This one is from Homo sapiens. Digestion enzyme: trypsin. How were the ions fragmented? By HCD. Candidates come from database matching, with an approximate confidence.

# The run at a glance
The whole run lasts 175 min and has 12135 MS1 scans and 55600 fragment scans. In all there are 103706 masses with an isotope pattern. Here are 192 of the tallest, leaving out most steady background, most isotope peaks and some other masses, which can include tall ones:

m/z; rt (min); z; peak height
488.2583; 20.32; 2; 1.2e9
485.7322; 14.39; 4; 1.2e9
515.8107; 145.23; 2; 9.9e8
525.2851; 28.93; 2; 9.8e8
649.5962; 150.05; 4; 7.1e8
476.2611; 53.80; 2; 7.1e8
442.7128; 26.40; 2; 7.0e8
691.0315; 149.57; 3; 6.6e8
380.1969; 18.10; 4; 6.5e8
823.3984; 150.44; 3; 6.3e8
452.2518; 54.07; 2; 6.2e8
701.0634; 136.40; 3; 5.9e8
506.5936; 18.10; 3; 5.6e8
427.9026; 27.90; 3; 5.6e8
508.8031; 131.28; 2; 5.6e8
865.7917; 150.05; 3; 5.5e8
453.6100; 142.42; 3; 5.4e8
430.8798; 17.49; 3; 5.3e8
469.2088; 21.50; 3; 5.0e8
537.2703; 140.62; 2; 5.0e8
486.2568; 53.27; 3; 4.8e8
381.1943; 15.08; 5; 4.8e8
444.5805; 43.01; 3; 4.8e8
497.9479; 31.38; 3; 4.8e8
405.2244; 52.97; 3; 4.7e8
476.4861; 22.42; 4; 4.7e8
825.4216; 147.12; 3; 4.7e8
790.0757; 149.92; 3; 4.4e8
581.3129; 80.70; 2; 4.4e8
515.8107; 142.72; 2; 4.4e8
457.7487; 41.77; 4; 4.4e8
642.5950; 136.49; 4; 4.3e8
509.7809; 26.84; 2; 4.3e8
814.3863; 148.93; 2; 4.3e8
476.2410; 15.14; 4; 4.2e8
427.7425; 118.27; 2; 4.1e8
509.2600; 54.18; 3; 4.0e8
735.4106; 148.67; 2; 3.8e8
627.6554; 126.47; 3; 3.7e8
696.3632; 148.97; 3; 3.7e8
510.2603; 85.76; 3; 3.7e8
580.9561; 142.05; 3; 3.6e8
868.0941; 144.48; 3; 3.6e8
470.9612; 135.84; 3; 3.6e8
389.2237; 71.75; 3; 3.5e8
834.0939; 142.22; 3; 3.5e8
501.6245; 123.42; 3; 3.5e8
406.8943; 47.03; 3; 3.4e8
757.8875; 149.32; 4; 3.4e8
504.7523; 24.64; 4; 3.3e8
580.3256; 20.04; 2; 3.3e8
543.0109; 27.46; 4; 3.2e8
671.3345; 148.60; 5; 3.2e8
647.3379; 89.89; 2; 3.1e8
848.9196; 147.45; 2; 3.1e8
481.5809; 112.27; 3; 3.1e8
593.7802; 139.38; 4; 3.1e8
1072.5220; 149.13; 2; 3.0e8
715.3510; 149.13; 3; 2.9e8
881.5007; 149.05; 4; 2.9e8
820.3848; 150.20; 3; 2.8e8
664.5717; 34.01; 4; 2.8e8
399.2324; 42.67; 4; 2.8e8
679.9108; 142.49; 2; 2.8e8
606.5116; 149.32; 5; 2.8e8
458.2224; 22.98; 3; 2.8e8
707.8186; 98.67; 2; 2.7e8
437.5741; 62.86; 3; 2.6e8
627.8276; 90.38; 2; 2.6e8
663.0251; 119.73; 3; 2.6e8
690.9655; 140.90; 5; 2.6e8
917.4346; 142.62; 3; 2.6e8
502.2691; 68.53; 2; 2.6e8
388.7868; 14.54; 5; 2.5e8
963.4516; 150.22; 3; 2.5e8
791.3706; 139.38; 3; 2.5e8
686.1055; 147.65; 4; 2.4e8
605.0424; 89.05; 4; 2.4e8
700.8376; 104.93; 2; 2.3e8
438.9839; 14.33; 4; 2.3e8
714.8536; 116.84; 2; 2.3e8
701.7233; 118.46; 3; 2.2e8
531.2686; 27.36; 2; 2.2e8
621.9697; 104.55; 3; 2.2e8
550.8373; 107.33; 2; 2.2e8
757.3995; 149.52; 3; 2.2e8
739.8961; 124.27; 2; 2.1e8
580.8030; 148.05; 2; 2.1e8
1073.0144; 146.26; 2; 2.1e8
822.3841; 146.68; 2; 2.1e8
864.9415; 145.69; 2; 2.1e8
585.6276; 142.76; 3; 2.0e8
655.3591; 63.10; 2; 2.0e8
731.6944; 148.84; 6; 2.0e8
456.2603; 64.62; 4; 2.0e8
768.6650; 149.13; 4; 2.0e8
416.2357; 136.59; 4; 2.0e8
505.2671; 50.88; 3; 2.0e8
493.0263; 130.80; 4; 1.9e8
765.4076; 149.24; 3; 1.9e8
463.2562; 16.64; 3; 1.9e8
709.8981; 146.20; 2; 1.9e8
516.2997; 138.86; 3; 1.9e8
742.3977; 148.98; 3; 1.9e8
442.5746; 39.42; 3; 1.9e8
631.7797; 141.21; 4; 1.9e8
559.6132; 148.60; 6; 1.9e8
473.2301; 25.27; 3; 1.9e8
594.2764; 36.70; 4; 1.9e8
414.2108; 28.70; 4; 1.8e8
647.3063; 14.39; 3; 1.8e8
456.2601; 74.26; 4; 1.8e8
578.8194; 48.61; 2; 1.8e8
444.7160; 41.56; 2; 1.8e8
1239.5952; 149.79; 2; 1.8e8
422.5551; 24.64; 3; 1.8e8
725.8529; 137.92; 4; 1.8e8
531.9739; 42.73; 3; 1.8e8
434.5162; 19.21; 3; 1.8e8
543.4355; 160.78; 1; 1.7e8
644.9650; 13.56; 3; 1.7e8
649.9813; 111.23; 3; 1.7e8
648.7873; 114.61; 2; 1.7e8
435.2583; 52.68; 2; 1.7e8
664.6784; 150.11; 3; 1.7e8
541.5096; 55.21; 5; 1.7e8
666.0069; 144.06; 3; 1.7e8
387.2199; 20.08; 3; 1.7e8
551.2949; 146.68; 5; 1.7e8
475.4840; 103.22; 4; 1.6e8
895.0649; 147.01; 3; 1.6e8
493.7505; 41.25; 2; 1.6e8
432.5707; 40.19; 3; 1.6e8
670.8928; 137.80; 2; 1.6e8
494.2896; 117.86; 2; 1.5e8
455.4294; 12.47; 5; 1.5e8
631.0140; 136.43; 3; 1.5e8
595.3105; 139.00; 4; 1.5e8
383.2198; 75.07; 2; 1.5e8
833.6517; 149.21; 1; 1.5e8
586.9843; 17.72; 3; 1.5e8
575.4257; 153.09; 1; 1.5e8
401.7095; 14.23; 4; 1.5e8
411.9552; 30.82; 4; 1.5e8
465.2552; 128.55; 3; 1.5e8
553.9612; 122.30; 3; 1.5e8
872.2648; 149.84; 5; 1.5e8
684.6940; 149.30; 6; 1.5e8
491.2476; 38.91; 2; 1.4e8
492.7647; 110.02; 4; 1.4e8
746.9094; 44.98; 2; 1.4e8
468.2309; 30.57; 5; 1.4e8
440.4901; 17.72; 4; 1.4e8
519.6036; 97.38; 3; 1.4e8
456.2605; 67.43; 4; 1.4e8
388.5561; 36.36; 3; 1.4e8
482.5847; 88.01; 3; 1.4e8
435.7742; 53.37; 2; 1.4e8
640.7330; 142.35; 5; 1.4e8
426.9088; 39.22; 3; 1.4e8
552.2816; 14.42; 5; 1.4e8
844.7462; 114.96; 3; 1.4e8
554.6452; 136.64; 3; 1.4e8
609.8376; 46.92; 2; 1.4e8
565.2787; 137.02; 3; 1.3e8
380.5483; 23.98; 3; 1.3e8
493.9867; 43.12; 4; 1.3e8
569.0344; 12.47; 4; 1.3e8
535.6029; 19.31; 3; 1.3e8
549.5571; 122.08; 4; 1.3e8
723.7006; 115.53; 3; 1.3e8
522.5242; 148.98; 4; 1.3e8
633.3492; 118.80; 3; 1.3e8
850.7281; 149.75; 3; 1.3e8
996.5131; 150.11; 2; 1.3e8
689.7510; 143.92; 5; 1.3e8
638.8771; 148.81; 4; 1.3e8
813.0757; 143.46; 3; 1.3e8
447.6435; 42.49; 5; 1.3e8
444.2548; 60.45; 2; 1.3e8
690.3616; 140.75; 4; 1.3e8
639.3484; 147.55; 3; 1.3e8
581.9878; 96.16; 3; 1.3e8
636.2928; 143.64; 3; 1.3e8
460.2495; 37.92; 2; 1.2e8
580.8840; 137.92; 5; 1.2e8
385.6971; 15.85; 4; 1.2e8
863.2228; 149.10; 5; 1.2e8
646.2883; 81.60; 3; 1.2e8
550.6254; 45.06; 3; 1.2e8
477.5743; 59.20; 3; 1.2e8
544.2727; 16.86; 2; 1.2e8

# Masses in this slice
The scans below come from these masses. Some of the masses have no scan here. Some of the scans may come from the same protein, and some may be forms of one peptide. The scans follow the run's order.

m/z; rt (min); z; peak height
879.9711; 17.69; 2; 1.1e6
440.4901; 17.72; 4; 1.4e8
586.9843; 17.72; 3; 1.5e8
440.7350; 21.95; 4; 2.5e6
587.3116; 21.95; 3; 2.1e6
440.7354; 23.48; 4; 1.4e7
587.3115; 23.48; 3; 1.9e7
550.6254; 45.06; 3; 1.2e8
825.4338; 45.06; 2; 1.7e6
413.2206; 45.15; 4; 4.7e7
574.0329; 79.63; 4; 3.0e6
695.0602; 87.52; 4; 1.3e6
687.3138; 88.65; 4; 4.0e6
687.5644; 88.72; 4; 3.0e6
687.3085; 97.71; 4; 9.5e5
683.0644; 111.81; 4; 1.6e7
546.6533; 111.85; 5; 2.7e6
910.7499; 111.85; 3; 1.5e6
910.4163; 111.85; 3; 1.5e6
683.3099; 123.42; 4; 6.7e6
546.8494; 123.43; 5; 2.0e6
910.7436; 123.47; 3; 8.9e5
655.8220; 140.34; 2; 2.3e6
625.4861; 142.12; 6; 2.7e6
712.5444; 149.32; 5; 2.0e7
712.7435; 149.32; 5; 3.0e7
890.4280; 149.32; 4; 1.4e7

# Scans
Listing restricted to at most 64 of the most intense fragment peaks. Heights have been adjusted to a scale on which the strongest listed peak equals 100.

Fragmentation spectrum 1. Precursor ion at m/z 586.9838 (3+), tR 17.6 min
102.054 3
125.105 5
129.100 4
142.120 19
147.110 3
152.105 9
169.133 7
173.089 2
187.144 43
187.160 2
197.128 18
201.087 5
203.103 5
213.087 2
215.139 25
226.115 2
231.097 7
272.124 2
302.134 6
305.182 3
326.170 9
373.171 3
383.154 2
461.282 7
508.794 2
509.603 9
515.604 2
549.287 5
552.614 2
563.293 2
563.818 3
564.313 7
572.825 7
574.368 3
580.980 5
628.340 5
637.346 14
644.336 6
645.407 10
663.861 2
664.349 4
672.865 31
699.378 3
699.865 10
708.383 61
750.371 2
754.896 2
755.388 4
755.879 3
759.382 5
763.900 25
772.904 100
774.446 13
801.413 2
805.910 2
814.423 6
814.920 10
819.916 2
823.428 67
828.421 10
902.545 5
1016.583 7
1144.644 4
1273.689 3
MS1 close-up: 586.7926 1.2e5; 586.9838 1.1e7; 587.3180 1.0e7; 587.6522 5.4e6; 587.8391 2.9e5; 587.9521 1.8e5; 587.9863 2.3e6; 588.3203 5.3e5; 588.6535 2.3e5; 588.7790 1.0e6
Ions assigned: 147.110 y(1) +K | 305.182 y(3) +SA | 461.282 y(4) +R | 574.368 y(5) +I | 645.407 y(6) +A | 774.446 y(7) +E | 902.545 y(8) +K | 1016.583 y(9) +N | 508.794 y(9) 2+ | 1144.644 y(10) +Q | 572.825 y(10) 2+ | 1273.689 y(11) +E | 637.346 y(11) 2+ | 672.865 y(12) 2+ +A | 708.383 y(13) 2+ +A | 772.904 y(14) 2+ +E | 515.604 y(14) 3+ | 823.428 y(15) 2+ +T | 549.287 y(15) 3+ | 215.139 b(2) +LT | 563.818 y(10)-H2O 2+ | 564.313 y(10)-NH3 2+ | 628.340 y(11)-H2O 2+ | 663.861 y(12)-H2O 2+ | 664.349 y(12)-NH3 2+ | 699.378 y(13)-H2O 2+ | 699.865 y(13)-NH3 2+ | 763.900 y(14)-H2O 2+ | 814.423 y(15)-H2O 2+ | 814.920 y(15)-NH3 2+ | 197.128 b(2)-H2O | 326.170 b(3)-H2O | 187.144 a(2) | 580.980 parent-H2O 3+ | 201.087 int. EA | 203.103 int. TE-CO | 213.087 int. TE-H2O | 231.097 int. TE | 272.124 int. EAA | 302.134 int. TEA | 373.171 int. TEAA | 102.054 E immonium
Best candidate: LTEAAEQNKEAIRSAK (prob. 99%)
From: Neurofilament medium polypeptide (NEFM, P07197)

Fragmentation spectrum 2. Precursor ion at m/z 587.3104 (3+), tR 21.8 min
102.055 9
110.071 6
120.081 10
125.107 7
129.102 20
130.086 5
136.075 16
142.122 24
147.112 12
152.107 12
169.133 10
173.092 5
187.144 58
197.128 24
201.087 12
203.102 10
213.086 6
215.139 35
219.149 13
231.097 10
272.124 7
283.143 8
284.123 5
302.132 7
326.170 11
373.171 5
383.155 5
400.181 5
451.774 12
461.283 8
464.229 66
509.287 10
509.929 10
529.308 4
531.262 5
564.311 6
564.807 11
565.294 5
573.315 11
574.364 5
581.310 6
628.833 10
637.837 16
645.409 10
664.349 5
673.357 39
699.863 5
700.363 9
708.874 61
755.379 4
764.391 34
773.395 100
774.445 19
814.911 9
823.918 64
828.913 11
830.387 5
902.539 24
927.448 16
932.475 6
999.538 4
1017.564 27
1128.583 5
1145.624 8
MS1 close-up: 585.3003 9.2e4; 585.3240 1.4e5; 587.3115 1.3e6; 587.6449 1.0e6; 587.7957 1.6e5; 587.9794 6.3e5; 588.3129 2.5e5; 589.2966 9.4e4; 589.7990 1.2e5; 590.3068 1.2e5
Relative to scan 1, this peptide measures about 0.98 Da heavier. Shared peaks include scan 1's b(2), y(1), y(4), y(5), y(6), y(7) and y(8). Shifted by that mass, divided by the ion's charge: that scan's y(9) to 1017.564, y(9) 2+ to 509.287, y(10) to 1145.624, y(10) 2+ to 573.315, y(11) 2+ to 637.837.
Ions assigned: 147.112 y(1) +K | 461.283 y(4) +RSA | 574.364 y(5) +I | 645.409 y(6) +A | 774.445 y(7) +E | 902.539 y(8) +K | 451.774 y(8) 2+ | 1017.564 y(9) +N[Deamidated] | 509.287 y(9) 2+ | 1145.624 y(10) +Q | 573.315 y(10) 2+ | 637.837 y(11) 2+ +E | 673.357 y(12) 2+ +A | 708.874 y(13) 2+ +A | 773.395 y(14) 2+ +E | 823.918 y(15) 2+ +T | 215.139 b(2) +LT | 129.102 y(1)-H2O | 130.086 y(1)-NH3 | 564.311 y(10)-H2O 2+ | 564.807 y(10)-NH3 2+ | 628.833 y(11)-H2O 2+ | 664.349 y(12)-H2O 2+ | 699.863 y(13)-H2O 2+ | 700.363 y(13)-NH3 2+ | 764.391 y(14)-H2O 2+ | 814.911 y(15)-H2O 2+ | 197.128 b(2)-H2O | 326.170 b(3)-H2O | 187.144 a(2) | 581.310 parent-H2O 3+ | 173.092 int. EA-CO | 201.087 int. EA | 203.102 int. TE-CO | 213.086 int. TE-H2O | 231.097 int. TE | 272.124 int. EAA | 284.123 int. TEA-H2O | 302.132 int. TEA | 373.171 int. N[Deamidated]KE | 400.181 int. AAEQ | 102.055 E immonium
Best candidate: LTEAAEQN[Deamidated]KEAIRSAK (prob. 99%)
From: Neurofilament medium polypeptide (NEFM, P07197)

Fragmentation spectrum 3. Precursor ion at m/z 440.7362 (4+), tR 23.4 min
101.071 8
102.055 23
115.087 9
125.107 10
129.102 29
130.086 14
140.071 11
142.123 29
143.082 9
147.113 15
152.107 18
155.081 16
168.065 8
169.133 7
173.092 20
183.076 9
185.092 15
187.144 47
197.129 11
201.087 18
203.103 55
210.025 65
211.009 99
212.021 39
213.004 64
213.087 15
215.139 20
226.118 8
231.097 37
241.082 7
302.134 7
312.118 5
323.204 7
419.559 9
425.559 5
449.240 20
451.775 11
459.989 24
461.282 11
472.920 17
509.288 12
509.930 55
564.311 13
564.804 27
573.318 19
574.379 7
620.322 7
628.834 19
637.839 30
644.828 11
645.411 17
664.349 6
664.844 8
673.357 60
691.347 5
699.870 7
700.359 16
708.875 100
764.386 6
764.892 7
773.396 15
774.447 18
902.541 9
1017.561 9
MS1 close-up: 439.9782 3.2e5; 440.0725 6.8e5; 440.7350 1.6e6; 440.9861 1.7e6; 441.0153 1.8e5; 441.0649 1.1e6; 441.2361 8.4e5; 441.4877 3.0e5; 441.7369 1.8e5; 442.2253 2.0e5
The same neutral mass as scan 2, in a different charge state, but 2 min later. Shared peaks include that scan's y(8) 2+, y(9), y(9) 2+, y(10) 2+, y(11) 2+, y(12) 2+, y(13) 2+ and y(14) 2+.
Ions assigned: 147.113 y(1) +K | 461.282 y(4) +RSA | 323.204 y(6) 2+ +AI | 774.447 y(7) +E | 902.541 y(8) +K | 451.775 y(8) 2+ | 1017.561 y(9) +N[Deamidated] | 509.288 y(9) 2+ | 573.318 y(10) 2+ +Q | 637.839 y(11) 2+ +E | 425.559 y(11) 3+ | 673.357 y(12) 2+ +A | 449.240 y(12) 3+ | 708.875 y(13) 2+ +A | 472.920 y(13) 3+ | 773.396 y(14) 2+ +E | 215.139 b(2) +LT | 129.102 y(1)-H2O | 130.086 y(1)-NH3 | 564.311 y(10)-H2O 2+ | 564.804 y(10)-NH3 2+ | 628.834 y(11)-H2O 2+ | 664.349 y(12)-H2O 2+ | 664.844 y(12)-NH3 2+ | 699.870 y(13)-H2O 2+ | 700.359 y(13)-NH3 2+ | 764.386 y(14)-H2O 2+ | 197.129 b(2)-H2O | 187.144 a(2) | 115.087 int. AA-CO | 143.082 int. AA | 173.092 int. EA-CO | 183.076 int. EA-H2O | 201.087 int. EA | 203.103 int. TE-CO | 213.087 int. TE-H2O | 231.097 int. TE | 302.134 int. TEA | 101.071 Q immonium | 102.055 E immonium | 764.892 y(14)-H2O 2+ 13C
Best candidate: LTEAAEQN[Deamidated]KEAIRSAK (prob. 98%)
From: Neurofilament medium polypeptide (NEFM, P07197)

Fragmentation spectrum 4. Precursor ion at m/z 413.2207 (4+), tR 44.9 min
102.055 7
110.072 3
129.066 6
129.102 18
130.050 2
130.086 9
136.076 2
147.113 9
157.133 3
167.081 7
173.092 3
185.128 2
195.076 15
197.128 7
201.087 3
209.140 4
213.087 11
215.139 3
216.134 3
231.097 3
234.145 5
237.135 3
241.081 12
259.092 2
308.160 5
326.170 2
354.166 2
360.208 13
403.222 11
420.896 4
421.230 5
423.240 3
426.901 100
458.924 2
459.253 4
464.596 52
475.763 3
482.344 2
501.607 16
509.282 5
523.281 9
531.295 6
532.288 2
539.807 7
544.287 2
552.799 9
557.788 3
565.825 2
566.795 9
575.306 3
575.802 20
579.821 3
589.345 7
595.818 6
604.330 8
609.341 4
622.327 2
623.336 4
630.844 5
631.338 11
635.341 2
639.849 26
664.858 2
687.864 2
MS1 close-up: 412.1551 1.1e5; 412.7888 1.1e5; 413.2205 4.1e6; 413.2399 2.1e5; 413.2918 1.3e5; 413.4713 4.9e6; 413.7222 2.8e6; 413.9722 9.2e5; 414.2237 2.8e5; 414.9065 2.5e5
Ions assigned: 147.113 y(1) +K | 234.145 y(2) +S | 539.807 y(8) 2+ | 360.208 y(8) 3+ | 604.330 y(9) 2+ +E | 403.222 y(9) 3+ | 639.849 y(10) 2+ +A | 426.901 y(10) 3+ | 464.596 y(11) 3+ +I | 259.092 b(2) +EE | 129.102 y(1)-H2O | 130.086 y(1)-NH3 | 216.134 y(2)-H2O | 173.092 y(3)-NH3 2+ | 531.295 y(8)-NH3 2+ | 595.818 y(9)-NH3 2+ | 630.844 y(10)-H2O 2+ | 631.338 y(10)-NH3 2+ | 241.081 b(2)-H2O | 354.166 b(3)-H2O | 102.055 a(1) | 231.097 a(2) | 157.133 int. IA-CO | 185.128 int. IA | 201.087 int. AE | 136.076 Y immonium
Best candidate: EEIAEYRRQLQSK (prob. 99%)
From: Neurofilament medium polypeptide (NEFM, P07197)

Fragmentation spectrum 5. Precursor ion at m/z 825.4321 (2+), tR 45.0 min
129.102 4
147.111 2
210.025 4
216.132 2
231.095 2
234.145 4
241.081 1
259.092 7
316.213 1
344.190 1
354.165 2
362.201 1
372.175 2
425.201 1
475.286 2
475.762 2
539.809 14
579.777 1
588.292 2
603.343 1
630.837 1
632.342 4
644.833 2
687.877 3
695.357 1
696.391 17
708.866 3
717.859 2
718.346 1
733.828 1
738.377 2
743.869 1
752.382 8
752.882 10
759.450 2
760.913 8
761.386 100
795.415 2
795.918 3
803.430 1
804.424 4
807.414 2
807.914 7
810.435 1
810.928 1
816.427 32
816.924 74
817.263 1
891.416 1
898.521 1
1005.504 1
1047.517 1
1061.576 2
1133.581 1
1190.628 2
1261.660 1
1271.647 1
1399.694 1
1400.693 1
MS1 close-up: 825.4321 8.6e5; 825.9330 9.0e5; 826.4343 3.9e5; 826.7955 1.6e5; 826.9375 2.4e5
The same neutral mass as scan 4, in a different charge state and at about the same time. Shared peaks include scan 4's b(2), y(1), y(2) and y(8) 2+.
Ions assigned: 147.111 y(1) +K | 234.145 y(2) +S | 362.201 y(3) +Q | 475.286 y(4) +L | 603.343 y(5) +Q | 759.450 y(6) +R | 539.809 y(8) 2+ +YR | 696.391 y(11) 2+ +IAE | 760.913 y(12) 2+ +E | 259.092 b(2) +EE | 372.175 b(3) +I | 891.416 b(7) | 1047.517 b(8) +R | 588.292 b(9) 2+ +Q | 644.833 b(10) 2+ +L | 708.866 b(11) 2+ +Q | 752.382 b(12) 2+ +S | 129.102 y(1)-H2O | 216.132 y(2)-H2O | 344.190 y(3)-H2O | 898.521 y(7)-NH3 | 1061.576 y(8)-NH3 | 1190.628 y(9)-NH3 | 1261.660 y(10)-NH3 | 630.837 y(10)-H2O 2+ | 687.877 y(11)-NH3 2+ | 241.081 b(2)-H2O | 354.165 b(3)-H2O | 425.201 b(4)-H2O | 579.777 b(9)-NH3 2+ | 1271.647 b(10)-NH3 | 1399.694 b(11)-NH3 | 743.869 b(12)-NH3 2+ | 231.095 a(2) | 816.427 parent-H2O 2+ | 816.924 parent-NH3 2+ | 752.882 b(12) 2+ 13C | 1400.693 b(11)-NH3 13C
Best candidate: EEIAEYRRQLQSK (prob. 99%)
From: Neurofilament medium polypeptide (NEFM, P07197)

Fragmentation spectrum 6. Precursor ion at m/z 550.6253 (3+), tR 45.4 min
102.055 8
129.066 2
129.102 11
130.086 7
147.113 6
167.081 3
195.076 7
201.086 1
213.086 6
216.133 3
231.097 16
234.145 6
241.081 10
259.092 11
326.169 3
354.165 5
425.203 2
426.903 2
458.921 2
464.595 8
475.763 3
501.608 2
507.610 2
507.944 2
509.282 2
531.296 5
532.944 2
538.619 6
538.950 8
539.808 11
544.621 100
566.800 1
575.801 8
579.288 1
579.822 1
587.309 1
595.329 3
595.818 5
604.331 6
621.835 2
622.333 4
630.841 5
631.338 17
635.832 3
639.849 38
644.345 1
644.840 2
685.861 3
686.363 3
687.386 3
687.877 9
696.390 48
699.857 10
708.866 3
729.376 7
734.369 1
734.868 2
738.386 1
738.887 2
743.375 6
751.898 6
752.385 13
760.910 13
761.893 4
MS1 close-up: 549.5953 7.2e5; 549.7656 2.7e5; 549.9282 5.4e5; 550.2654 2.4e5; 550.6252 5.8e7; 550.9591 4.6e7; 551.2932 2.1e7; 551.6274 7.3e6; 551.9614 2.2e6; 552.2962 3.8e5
Same neutral mass as scan 4, in a different charge state and at about the same time. Shared peaks include scan 4's b(2), y(1), y(2), y(8) 2+, y(9) 2+, y(10) 2+, y(10) 3+ and y(11) 3+.
Ions assigned: 147.113 y(1) +K | 234.145 y(2) +S | 539.808 y(8) 2+ | 604.331 y(9) 2+ +E | 639.849 y(10) 2+ +A | 426.903 y(10) 3+ | 696.390 y(11) 2+ +I | 464.595 y(11) 3+ | 760.910 y(12) 2+ +E | 507.610 y(12) 3+ | 259.092 b(2) +EE | 644.840 b(10) 2+ | 708.866 b(11) 2+ +Q | 752.385 b(12) 2+ +S | 129.102 y(1)-H2O | 130.086 y(1)-NH3 | 216.133 y(2)-H2O | 531.296 y(8)-NH3 2+ | 595.329 y(9)-H2O 2+ | 595.818 y(9)-NH3 2+ | 630.841 y(10)-H2O 2+ | 631.338 y(10)-NH3 2+ | 687.386 y(11)-H2O 2+ | 687.877 y(11)-NH3 2+ | 241.081 b(2)-H2O | 354.165 b(3)-H2O | 425.203 b(4)-H2O | 579.288 b(9)-H2O 2+ | 635.832 b(10)-H2O 2+ | 699.857 b(11)-H2O 2+ | 743.375 b(12)-H2O 2+ | 102.055 a(1) | 231.097 a(2) | 544.621 parent-H2O 3+ | 201.086 int. AE | 507.944 y(12) 3+ 13C
Best candidate: EEIAEYRRQLQSK (prob. 99%)
From: Neurofilament medium polypeptide (NEFM, P07197)

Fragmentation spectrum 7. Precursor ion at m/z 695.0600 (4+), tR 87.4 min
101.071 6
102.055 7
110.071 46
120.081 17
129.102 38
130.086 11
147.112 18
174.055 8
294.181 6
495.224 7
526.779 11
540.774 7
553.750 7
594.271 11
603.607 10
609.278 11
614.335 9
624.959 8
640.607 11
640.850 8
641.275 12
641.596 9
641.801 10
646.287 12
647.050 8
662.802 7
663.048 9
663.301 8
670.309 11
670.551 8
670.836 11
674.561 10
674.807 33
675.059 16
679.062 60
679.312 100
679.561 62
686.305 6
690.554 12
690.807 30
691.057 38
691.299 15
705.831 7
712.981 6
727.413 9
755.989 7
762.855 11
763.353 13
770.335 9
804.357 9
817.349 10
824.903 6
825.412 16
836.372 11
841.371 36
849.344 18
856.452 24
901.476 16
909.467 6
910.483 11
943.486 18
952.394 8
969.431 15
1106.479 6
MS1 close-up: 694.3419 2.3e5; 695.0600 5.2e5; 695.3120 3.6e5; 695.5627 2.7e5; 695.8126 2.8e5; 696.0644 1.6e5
Ions assigned: 147.112 y(1) +K | 294.181 y(2) +F | 770.335 y(5) +EEW[Dioxidation] | 841.371 y(6) +A | 969.431 y(7) +Q | 1106.479 y(8) +H | 553.750 y(8) 2+ | 849.344 y(13) 2+ | 662.802 y(21) 4+ | 727.413 b(6) | 856.452 b(7) +E | 943.486 b(8) +S | 540.774 b(9) 2+ +H | 641.801 b(11) 2+ +SD | 705.831 b(12) 2+ +Q | 762.855 b(13) 2+ +N | 836.372 b(14) 2+ +M[Oxidation] | 603.607 b(15) 3+ +H | 646.287 b(16) 3+ +Q | 712.981 b(18) 3+ +AE | 755.989 b(19) 3+ +E | 129.102 y(1)-H2O | 130.086 y(1)-NH3 | 495.224 y(3)-NH3 | 952.394 y(7)-NH3 | 817.349 y(13)-CH4SO 2+ | 102.055 a(1) | 679.062 parent-CH4SO 4+ | 690.554 parent-H2O 4+ | 690.807 parent-NH3 4+ | 101.071 Q immonium | 110.071 H immonium | 120.081 F immonium | 663.048 y(21) 4+ 13C | 663.301 y(21) 4+ 13C2 | 679.312 parent-CH4SO 4+ 13C | 679.561 parent-CH4SO 4+ 13C2 | 691.057 parent-NH3 4+ 13C | 763.353 b(13) 2+ 13C
Best candidate: EIRSQLESHSDQNM[Oxidation]HQAEEW[Dioxidation]FK (prob. 90%)
From: Neurofilament medium polypeptide (NEFM, P07197)

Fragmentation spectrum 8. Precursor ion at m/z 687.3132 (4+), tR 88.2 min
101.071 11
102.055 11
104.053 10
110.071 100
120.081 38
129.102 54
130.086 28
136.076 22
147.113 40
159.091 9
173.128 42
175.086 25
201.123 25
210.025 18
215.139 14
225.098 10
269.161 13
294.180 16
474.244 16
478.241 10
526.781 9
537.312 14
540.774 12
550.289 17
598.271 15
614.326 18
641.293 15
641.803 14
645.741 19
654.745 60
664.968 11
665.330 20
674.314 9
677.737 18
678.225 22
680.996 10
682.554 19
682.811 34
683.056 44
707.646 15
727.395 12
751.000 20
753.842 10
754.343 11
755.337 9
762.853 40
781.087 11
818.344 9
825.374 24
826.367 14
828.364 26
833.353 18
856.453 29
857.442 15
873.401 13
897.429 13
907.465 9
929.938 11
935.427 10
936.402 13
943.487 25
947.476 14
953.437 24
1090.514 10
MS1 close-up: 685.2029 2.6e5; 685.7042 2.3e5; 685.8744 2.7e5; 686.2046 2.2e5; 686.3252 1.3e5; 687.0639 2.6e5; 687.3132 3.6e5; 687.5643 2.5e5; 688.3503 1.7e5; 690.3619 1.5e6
Ions assigned: 147.113 y(1) +K | 294.180 y(2) +F | 754.343 y(5) +EEW[Oxidation] | 825.374 y(6) +A | 953.437 y(7) +Q | 833.353 y(13) 2+ | 614.326 b(5) | 856.453 b(7) +LE | 943.487 b(8) +S | 540.774 b(9) 2+ +H | 641.803 b(11) 2+ +SD | 762.853 b(13) 2+ +QN | 828.364 b(14) 2+ +M | 598.271 b(15) 3+ +H | 707.646 b(18) 3+ +QAE | 129.102 y(1)-H2O | 130.086 y(1)-NH3 | 478.241 y(3)-H2O | 935.427 y(7)-H2O | 936.402 y(7)-NH3 | 753.842 b(13)-H2O 2+ | 102.055 a(1) | 215.139 a(2) | 682.554 parent-H2O 4+ | 682.811 parent-NH3 4+ | 225.098 int. SH | 101.071 Q immonium | 104.053 M immonium | 110.071 H immonium | 120.081 F immonium | 159.091 W immonium | 683.056 parent-NH3 4+ 13C
Best candidate: EIRSQLESHSDQNMHQAEEW[Oxidation]FK with an M+1 precursor (prob. 95%)
From: Neurofilament medium polypeptide (NEFM, P07197)

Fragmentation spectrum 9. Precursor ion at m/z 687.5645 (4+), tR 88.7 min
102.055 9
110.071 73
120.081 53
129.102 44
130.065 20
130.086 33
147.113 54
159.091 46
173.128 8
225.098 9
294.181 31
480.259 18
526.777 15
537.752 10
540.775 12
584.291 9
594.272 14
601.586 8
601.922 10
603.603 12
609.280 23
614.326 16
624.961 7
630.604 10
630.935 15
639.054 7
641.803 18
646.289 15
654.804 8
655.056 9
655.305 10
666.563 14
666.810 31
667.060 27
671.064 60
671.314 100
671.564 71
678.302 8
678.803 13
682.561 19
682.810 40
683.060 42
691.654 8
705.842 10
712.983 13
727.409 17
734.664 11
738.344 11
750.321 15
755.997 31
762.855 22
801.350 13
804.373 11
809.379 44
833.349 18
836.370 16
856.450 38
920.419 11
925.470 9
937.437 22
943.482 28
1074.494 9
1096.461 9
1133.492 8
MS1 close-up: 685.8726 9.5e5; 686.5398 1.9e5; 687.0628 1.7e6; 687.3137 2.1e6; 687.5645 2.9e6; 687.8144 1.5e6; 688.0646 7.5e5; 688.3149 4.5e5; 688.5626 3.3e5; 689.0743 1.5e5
Ions assigned: 147.113 y(1) +K | 294.181 y(2) +F | 480.259 y(3) +W | 738.344 y(5) +EE | 809.379 y(6) +A | 937.437 y(7) +Q | 1074.494 y(8) +H | 537.752 y(8) 2+ | 833.349 y(13) 2+ | 601.586 y(14) 3+ +H | 630.604 y(15) 3+ +S | 654.804 y(21) 4+ | 614.326 b(5) | 727.409 b(6) +L | 856.450 b(7) +E | 943.482 b(8) +S | 540.775 b(9) 2+ +H | 584.291 b(10) 2+ +S | 641.803 b(11) 2+ +D | 762.855 b(13) 2+ +QN | 836.370 b(14) 2+ +M[Oxidation] | 603.603 b(15) 3+ +H | 646.289 b(16) 3+ +Q | 712.983 b(18) 3+ +AE | 1133.492 b(19) 2+ +E | 755.997 b(19) 3+ | 129.102 y(1)-H2O | 130.086 y(1)-NH3 | 920.419 y(7)-NH3 | 801.350 y(13)-CH4SO 2+ | 925.470 b(8)-H2O | 102.055 a(1) | 671.064 parent-CH4SO 4+ | 682.561 parent-H2O 4+ | 682.810 parent-NH3 4+ | 225.098 int. SH | 110.071 H immonium | 120.081 F immonium | 159.091 W immonium | 601.922 y(14) 3+ 13C | 630.935 y(15) 3+ 13C | 655.056 y(21) 4+ 13C | 655.305 y(21) 4+ 13C2 | 671.314 parent-CH4SO 4+ 13C | 671.564 parent-CH4SO 4+ 13C2 | 683.060 parent-NH3 4+ 13C
Best candidate: EIRSQLESHSDQNM[Oxidation]HQAEEWFK with an M+2 precursor (prob. 99%)
From: Neurofilament medium polypeptide (NEFM, P07197)

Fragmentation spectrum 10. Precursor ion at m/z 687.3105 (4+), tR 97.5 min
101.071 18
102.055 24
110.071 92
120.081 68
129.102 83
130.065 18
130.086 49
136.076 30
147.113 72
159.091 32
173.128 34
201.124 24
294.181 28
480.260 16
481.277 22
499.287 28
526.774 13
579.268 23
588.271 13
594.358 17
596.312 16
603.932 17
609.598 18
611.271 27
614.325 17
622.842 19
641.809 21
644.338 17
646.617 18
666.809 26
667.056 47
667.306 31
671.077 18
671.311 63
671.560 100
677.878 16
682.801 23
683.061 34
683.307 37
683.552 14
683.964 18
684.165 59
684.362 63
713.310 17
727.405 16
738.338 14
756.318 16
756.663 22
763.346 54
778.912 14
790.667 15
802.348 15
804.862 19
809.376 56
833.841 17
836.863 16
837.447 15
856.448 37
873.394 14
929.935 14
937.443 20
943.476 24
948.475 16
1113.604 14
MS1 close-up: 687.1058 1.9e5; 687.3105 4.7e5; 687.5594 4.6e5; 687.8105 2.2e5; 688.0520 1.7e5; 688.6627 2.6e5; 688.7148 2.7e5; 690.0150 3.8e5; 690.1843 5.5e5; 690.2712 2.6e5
Against scan 7, the neutral mass is about 31.00 Da lighter. The peaks in common include scan 7's b(6), b(7), b(8), b(11) 2+, y(1) and y(2). Shifted by that mass, divided by the ion's charge: scan 7's y(13) 2+ to 833.841.
Ions assigned: 147.113 y(1) +K | 294.181 y(2) +F | 480.260 y(3) +W | 738.338 y(5) +EE | 809.376 y(6) +A | 937.443 y(7) +Q | 611.271 y(9) 2+ +M[Oxidation]H | 833.841 y(13) 2+ | 614.325 b(5) | 727.405 b(6) +L | 856.448 b(7) +E | 943.476 b(8) +S | 641.809 b(11) 2+ +HSD | 763.346 b(13) 2+ +QN[Deamidated] | 836.863 b(14) 2+ +M[Oxidation] | 603.932 b(15) 3+ +H | 646.617 b(16) 3+ +Q | 713.310 b(18) 3+ +AE | 756.318 b(19) 3+ +E | 129.102 y(1)-H2O | 130.086 y(1)-NH3 | 579.268 y(9)-CH4SO 2+ | 596.312 b(5)-H2O | 102.055 a(1) | 671.311 parent-CH4SO 4+ | 682.801 parent-H2O 4+ | 101.071 Q immonium | 110.071 H immonium | 120.081 F immonium | 159.091 W immonium | 671.560 parent-CH4SO 4+ 13C
Best candidate: EIRSQLESHSDQN[Deamidated]M[Oxidation]HQAEEWFK (prob. 85%); else EIRSQLESHSDQ[Deamidated]NM[Oxidation]HQAEEWFK (prob. 10%)
The doubt is over which residue is modified.
From: Neurofilament medium polypeptide (NEFM, P07197)

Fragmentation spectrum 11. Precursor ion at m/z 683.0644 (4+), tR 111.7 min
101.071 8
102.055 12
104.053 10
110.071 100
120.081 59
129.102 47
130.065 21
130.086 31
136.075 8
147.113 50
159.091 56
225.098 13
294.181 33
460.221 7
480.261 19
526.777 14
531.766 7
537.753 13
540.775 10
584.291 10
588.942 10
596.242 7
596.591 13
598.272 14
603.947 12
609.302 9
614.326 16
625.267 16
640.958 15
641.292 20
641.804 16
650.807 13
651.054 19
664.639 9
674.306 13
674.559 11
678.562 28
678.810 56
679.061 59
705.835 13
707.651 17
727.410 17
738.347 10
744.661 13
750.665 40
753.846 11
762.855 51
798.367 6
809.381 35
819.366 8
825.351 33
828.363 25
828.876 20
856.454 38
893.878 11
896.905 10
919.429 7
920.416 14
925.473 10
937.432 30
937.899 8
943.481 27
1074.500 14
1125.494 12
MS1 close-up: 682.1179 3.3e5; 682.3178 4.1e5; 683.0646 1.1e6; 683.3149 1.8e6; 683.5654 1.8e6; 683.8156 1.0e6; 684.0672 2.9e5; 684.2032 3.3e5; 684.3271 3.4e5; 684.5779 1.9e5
Relative to scan 10, this peptide measures about 16.98 Da lighter. Recurring here: scan 10's b(8), b(11) 2+, y(1), y(2), y(3), y(5), y(6) and y(7). Shifted by that mass, divided by the ion's charge: scan 10's b(15) 3+ to 598.272, b(16) 3+ to 640.958, b(18) 3+ to 707.651, b(19) 3+ to 750.665, y(13) 2+ to 825.351.
Ions assigned: 147.113 y(1) +K | 294.181 y(2) +F | 480.261 y(3) +W | 609.302 y(4) +E | 738.347 y(5) +E | 809.381 y(6) +A | 937.432 y(7) +Q | 1074.500 y(8) +H | 537.753 y(8) 2+ | 825.351 y(13) 2+ | 893.878 y(14) 2+ +H | 625.267 y(15) 3+ +S | 650.807 y(21) 4+ | 614.326 b(5) | 727.410 b(6) +L | 856.454 b(7) +E | 943.481 b(8) +S | 540.775 b(9) 2+ +H | 584.291 b(10) 2+ +S | 641.804 b(11) 2+ +D | 705.835 b(12) 2+ +Q | 762.855 b(13) 2+ +N | 896.905 b(15) 2+ +MH | 598.272 b(15) 3+ | 640.958 b(16) 3+ +Q | 664.639 b(17) 3+ +A | 707.651 b(18) 3+ +E | 1125.494 b(19) 2+ +E | 750.665 b(19) 3+ | 129.102 y(1)-H2O | 130.086 y(1)-NH3 | 919.429 y(7)-H2O | 920.416 y(7)-NH3 | 460.221 y(7)-H2O 2+ | 925.473 b(8)-H2O | 531.766 b(9)-H2O 2+ | 753.846 b(13)-H2O 2+ | 819.366 b(14)-H2O 2+ | 102.055 a(1) | 678.562 parent-H2O 4+ | 678.810 parent-NH3 4+ | 225.098 int. SH | 101.071 Q immonium | 104.053 M immonium | 110.071 H immonium | 120.081 F immonium | 159.091 W immonium | 641.292 b(16) 3+ 13C | 651.054 y(21) 4+ 13C | 679.061 parent-NH3 4+ 13C
Best candidate: EIRSQLESHSDQNMHQAEEWFK (prob. 99%)
From: Neurofilament medium polypeptide (NEFM, P07197)

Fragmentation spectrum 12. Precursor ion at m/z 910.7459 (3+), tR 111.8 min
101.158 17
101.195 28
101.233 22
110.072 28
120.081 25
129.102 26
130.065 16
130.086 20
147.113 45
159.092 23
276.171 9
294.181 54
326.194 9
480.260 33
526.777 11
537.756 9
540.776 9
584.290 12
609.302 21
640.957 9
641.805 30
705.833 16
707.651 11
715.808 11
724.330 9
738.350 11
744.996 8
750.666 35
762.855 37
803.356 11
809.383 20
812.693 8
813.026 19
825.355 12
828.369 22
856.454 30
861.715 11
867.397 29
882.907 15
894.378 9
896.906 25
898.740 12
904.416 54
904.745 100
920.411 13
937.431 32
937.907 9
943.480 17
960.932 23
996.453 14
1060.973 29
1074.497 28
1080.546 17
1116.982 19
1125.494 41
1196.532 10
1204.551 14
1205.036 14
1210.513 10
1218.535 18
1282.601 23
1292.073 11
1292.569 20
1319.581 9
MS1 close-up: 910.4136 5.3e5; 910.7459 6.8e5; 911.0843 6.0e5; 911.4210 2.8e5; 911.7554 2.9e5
Ions assigned: 147.113 y(1) +K | 294.181 y(2) +F | 480.260 y(3) +W | 609.302 y(4) +E | 738.350 y(5) +E | 809.383 y(6) +A | 1074.497 y(8) +HQ | 537.756 y(8) 2+ | 1319.581 y(10) +NM | 724.330 y(11) 2+ +Q | 825.355 y(13) 2+ +SD | 867.397 y(21) 3+ | 856.454 b(7) | 943.480 b(8) +S | 1080.546 b(9) +H | 540.776 b(9) 2+ | 584.290 b(10) 2+ +S | 1282.601 b(11) +D | 641.805 b(11) 2+ | 705.833 b(12) 2+ +Q | 762.855 b(13) 2+ +N | 828.369 b(14) 2+ +M | 896.906 b(15) 2+ +H | 960.932 b(16) 2+ +Q | 996.453 b(17) 2+ +A | 1060.973 b(18) 2+ +E | 1125.494 b(19) 2+ +E | 1218.535 b(20) 2+ +W | 1292.073 b(21) 2+ +F | 129.102 y(1)-H2O | 130.086 y(1)-NH3 | 276.171 y(2)-H2O | 920.411 y(7)-NH3 | 715.808 y(11)-NH3 2+ | 1116.982 b(19)-NH3 2+ | 904.416 parent-H2O 3+ | 904.745 parent-NH3 3+ | 110.072 H immonium | 120.081 F immonium | 159.092 W immonium | 1292.569 b(21) 2+ 13C
Best candidate: EIRSQLESHSDQNMHQAEEWFK with an M+1 precursor (prob. 90%)
From: Neurofilament medium polypeptide (NEFM, P07197)

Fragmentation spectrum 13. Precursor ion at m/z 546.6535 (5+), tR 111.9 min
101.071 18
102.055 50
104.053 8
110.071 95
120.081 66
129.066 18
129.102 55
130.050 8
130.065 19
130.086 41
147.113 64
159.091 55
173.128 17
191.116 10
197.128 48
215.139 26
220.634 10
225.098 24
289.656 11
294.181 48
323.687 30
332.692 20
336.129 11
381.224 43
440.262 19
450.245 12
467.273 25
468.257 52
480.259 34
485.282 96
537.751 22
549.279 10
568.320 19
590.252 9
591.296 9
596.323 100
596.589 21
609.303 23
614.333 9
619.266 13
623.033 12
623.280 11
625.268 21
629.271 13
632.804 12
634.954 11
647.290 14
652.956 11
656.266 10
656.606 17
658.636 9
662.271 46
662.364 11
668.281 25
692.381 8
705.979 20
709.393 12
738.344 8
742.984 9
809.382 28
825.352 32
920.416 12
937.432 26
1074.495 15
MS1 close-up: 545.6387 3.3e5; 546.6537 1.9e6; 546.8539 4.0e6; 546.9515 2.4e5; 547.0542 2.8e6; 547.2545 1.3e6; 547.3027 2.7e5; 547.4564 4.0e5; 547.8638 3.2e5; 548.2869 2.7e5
Same neutral mass as scan 11, in a different charge state and at about the same time. The peaks in common include that scan's y(4), y(5), y(6), y(7), y(8), y(8) 2+, y(13) 2+ and y(15) 3+.
Ions assigned: 147.113 y(1) +K | 294.181 y(2) +F | 480.259 y(3) +W | 609.303 y(4) +E | 738.344 y(5) +E | 809.382 y(6) +A | 937.432 y(7) +Q | 1074.495 y(8) +H | 537.751 y(8) 2+ | 825.352 y(13) 2+ | 625.268 y(15) 3+ +SH | 668.281 y(16) 3+ +E | 705.979 y(17) 3+ +L | 129.102 y(1)-H2O | 130.086 y(1)-NH3 | 591.296 y(4)-H2O | 920.416 y(7)-NH3 | 381.224 b(3)-H2O | 191.116 b(3)-H2O 2+ | 468.257 b(4)-H2O | 709.393 b(6)-H2O | 632.804 b(11)-H2O 2+ | 102.055 a(1) | 215.139 a(2) | 225.098 int. SH | 485.282 int. IRSQ | 101.071 Q immonium | 104.053 M immonium | 110.071 H immonium | 120.081 F immonium | 159.091 W immonium
Best candidate: EIRSQLESHSDQNMHQAEEWFK (prob. 99%)
From: Neurofilament medium polypeptide (NEFM, P07197)

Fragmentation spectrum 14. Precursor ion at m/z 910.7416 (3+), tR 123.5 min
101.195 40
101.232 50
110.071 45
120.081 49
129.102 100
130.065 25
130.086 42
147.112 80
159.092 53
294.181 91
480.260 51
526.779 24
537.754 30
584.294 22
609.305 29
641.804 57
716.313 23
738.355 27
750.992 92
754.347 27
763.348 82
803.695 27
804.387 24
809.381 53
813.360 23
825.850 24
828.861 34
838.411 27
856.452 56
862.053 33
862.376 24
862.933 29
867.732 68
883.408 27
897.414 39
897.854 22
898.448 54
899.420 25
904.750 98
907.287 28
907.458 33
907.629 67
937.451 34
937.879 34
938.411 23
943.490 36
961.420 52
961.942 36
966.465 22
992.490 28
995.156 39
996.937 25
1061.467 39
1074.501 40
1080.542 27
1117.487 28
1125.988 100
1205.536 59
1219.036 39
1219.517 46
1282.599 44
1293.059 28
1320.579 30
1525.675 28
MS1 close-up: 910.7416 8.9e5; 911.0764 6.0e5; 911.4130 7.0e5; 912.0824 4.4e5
Against scan 13, the neutral mass is about 0.97 Da heavier. Shared peaks include that scan's y(2), y(3), y(4), y(5), y(6), y(7), y(8) and y(8) 2+. Moved by the same mass, divided by the ion's charge: scan 13's y(13) 2+ to 825.850.
Ions assigned: 147.112 y(1) +K | 294.181 y(2) +F | 480.260 y(3) +W | 609.305 y(4) +E | 738.355 y(5) +E | 809.381 y(6) +A | 937.451 y(7) +Q | 1074.501 y(8) +H | 537.754 y(8) 2+ | 1205.536 y(9) +M | 1320.579 y(10) +N[Deamidated] | 825.850 y(13) 2+ +SDQ | 937.879 y(15) 2+ +SH | 867.732 y(21) 3+ | 856.452 b(7) | 943.490 b(8) +S | 1080.542 b(9) +H | 584.294 b(10) 2+ +S | 1282.599 b(11) +D | 641.804 b(11) 2+ | 1525.675 b(13) +QN[Deamidated] | 763.348 b(13) 2+ | 828.861 b(14) 2+ +M | 897.414 b(15) 2+ +H | 961.420 b(16) 2+ +Q | 996.937 b(17) 2+ +A | 1061.467 b(18) 2+ +E | 1125.988 b(19) 2+ +E | 1219.036 b(20) 2+ +W | 129.102 y(1)-H2O | 130.086 y(1)-NH3 | 716.313 y(11)-NH3 2+ | 754.347 b(13)-H2O 2+ | 1117.487 b(19)-NH3 2+ | 904.750 parent-H2O 3+ | 110.071 H immonium | 120.081 F immonium | 159.092 W immonium
Best candidate: EIRSQLESHSDQN[Deamidated]MHQAEEWFK (prob. 95%)
From: Neurofilament medium polypeptide (NEFM, P07197)

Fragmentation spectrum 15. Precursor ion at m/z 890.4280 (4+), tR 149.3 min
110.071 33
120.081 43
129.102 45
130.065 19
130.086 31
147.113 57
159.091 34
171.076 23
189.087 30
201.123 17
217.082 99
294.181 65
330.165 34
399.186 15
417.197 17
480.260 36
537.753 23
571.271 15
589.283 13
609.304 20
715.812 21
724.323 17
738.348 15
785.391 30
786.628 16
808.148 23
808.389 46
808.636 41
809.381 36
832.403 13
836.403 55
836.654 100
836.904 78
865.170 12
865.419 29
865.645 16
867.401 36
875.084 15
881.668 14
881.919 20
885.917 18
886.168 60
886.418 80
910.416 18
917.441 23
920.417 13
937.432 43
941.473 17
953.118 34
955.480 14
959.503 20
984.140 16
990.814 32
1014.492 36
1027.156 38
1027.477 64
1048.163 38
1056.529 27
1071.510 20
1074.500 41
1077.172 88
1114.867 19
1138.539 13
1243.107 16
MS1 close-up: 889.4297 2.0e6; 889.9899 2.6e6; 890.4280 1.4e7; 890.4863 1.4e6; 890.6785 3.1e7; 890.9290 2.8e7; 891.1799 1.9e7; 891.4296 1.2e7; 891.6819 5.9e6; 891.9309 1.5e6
Relative to scan 13, this peptide measures about 829.45 Da heavier. The peaks in common include scan 13's y(2), y(3), y(4), y(5), y(6), y(7), y(8) and y(8) 2+.
Ions assigned: 147.113 y(1) +K | 294.181 y(2) +F | 480.260 y(3) +W | 609.304 y(4) +E | 738.348 y(5) +E | 809.381 y(6) +A | 937.432 y(7) +Q | 1074.500 y(8) +H | 537.753 y(8) 2+ | 724.323 y(11) 2+ +QNM | 867.401 y(21) 3+ | 910.416 y(22) 3+ +E | 953.118 y(23) 3+ +K | 990.814 y(24) 3+ +L | 1014.492 y(25) 3+ +A | 1048.163 y(26) 3+ +T | 1077.172 y(27) 3+ +S | 1114.867 y(28) 3+ +I | 836.403 y(28) 4+ | 865.170 y(29) 4+ +D | 217.082 b(2) +TD | 330.165 b(3) +I | 417.197 b(4) +S | 589.283 b(6) +TA | 959.503 b(9) +LKE | 1056.529 b(19) 2+ | 785.391 b(21) 3+ +QN | 1243.107 b(22) 2+ +M | 917.441 b(24) 3+ +HQ | 984.140 b(26) 3+ +AE | 1027.156 b(27) 3+ +E | 129.102 y(1)-H2O | 130.086 y(1)-NH3 | 920.417 y(7)-NH3 | 715.812 y(11)-NH3 2+ | 399.186 b(4)-H2O | 571.271 b(6)-H2O | 189.087 a(2) | 885.917 parent-H2O 4+ | 886.168 parent-NH3 4+ | 201.123 int. IS | 110.071 H immonium | 120.081 F immonium | 159.091 W immonium | 836.654 y(28) 4+ 13C | 836.904 y(28) 4+ 13C2 | 865.419 y(29) 4+ 13C | 886.418 parent-NH3 4+ 13C
Best candidate: TDISTALKEIRSQLESHSDQNMHQAEEWFK (prob. 99%)
From: Neurofilament medium polypeptide (NEFM, P07197)

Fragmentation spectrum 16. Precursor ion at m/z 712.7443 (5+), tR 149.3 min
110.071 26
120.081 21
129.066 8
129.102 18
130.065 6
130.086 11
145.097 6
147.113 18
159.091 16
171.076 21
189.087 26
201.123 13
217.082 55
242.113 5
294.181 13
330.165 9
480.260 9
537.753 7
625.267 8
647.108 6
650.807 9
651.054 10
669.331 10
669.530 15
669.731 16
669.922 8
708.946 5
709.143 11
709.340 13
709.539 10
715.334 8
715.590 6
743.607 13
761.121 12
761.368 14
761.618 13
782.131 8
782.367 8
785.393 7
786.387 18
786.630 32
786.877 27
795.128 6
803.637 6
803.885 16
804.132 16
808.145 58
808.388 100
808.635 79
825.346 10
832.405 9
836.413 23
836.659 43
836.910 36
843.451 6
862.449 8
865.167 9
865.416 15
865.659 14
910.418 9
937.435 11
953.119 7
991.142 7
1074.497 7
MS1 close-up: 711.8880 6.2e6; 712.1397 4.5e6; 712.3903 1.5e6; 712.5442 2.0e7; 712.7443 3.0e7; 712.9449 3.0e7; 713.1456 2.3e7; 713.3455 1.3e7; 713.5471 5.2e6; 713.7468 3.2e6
Ions assigned: 147.113 y(1) +K | 294.181 y(2) +F | 480.260 y(3) +W | 937.435 y(7) | 1074.497 y(8) +H | 537.753 y(8) 2+ | 825.346 y(13) 2+ | 625.267 y(15) 3+ +SH | 910.418 y(22) 3+ | 953.119 y(23) 3+ +K | 669.331 y(28) 5+ | 217.082 b(2) +TD | 330.165 b(3) +I | 843.451 b(15) 2+ | 785.393 b(21) 3+ | 129.102 y(1)-H2O | 130.086 y(1)-NH3 | 189.087 a(2) | 708.946 parent-H2O 5+ | 709.143 parent-NH3 5+ | 110.071 H immonium | 120.081 F immonium | 159.091 W immonium | 669.530 y(28) 5+ 13C | 669.731 y(28) 5+ 13C2 | 709.340 parent-NH3 5+ 13C | 709.539 parent-NH3 5+ 13C2
Best candidate: TDISTALKEIRSQLESHSDQNMHQAEEWFK with an M+1 precursor (prob. 90%)
From: Neurofilament medium polypeptide (NEFM, P07197)

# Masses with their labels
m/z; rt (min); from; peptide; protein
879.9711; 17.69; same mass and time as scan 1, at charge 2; LTEAAEQNKEAIRSAK; NEFM
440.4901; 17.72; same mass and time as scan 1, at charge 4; LTEAAEQNKEAIRSAK; NEFM
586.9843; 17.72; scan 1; LTEAAEQNKEAIRSAK; NEFM
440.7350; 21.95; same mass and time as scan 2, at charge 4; LTEAAEQN[Deamidated]KEAIRSAK; NEFM
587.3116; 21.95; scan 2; LTEAAEQN[Deamidated]KEAIRSAK; NEFM
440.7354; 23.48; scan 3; LTEAAEQN[Deamidated]KEAIRSAK; NEFM
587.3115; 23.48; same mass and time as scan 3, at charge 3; LTEAAEQN[Deamidated]KEAIRSAK; NEFM
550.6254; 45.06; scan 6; EEIAEYRRQLQSK; NEFM
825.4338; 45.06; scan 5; EEIAEYRRQLQSK; NEFM
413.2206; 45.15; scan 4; EEIAEYRRQLQSK; NEFM
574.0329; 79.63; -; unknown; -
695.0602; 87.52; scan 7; EIRSQLESHSDQNM[Oxidation]HQAEEW[Dioxidation]FK; NEFM
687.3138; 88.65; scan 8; EIRSQLESHSDQNMHQAEEW[Oxidation]FK with an M+1 precursor; NEFM
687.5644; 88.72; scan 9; EIRSQLESHSDQNM[Oxidation]HQAEEWFK with an M+2 precursor; NEFM
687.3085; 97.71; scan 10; EIRSQLESHSDQN[Deamidated]M[Oxidation]HQAEEWFK (site uncertain); NEFM
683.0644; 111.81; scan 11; EIRSQLESHSDQNMHQAEEWFK; NEFM
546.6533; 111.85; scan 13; EIRSQLESHSDQNMHQAEEWFK; NEFM
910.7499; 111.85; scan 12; EIRSQLESHSDQNMHQAEEWFK with an M+1 precursor; NEFM
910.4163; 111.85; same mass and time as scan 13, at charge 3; EIRSQLESHSDQNMHQAEEWFK; NEFM
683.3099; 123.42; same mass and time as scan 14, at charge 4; EIRSQLESHSDQN[Deamidated]MHQAEEWFK; NEFM
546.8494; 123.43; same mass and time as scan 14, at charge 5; EIRSQLESHSDQN[Deamidated]MHQAEEWFK; NEFM
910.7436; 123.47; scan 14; EIRSQLESHSDQN[Deamidated]MHQAEEWFK; NEFM
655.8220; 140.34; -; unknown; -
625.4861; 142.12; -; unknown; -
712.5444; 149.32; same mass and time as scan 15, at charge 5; TDISTALKEIRSQLESHSDQNMHQAEEWFK; NEFM
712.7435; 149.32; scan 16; TDISTALKEIRSQLESHSDQNMHQAEEWFK with an M+1 precursor; NEFM
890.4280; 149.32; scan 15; TDISTALKEIRSQLESHSDQNMHQAEEWFK; NEFM

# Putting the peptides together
- Scans 1, 2, 3, 4, 5, 6, 7, 8, 9, 10, 11, 12, 13, 14, 15 and 16: 4 peptides of Neurofilament medium polypeptide (NEFM, P07197). These scans cover residues 264-293 and 299-327 of its 916 residues.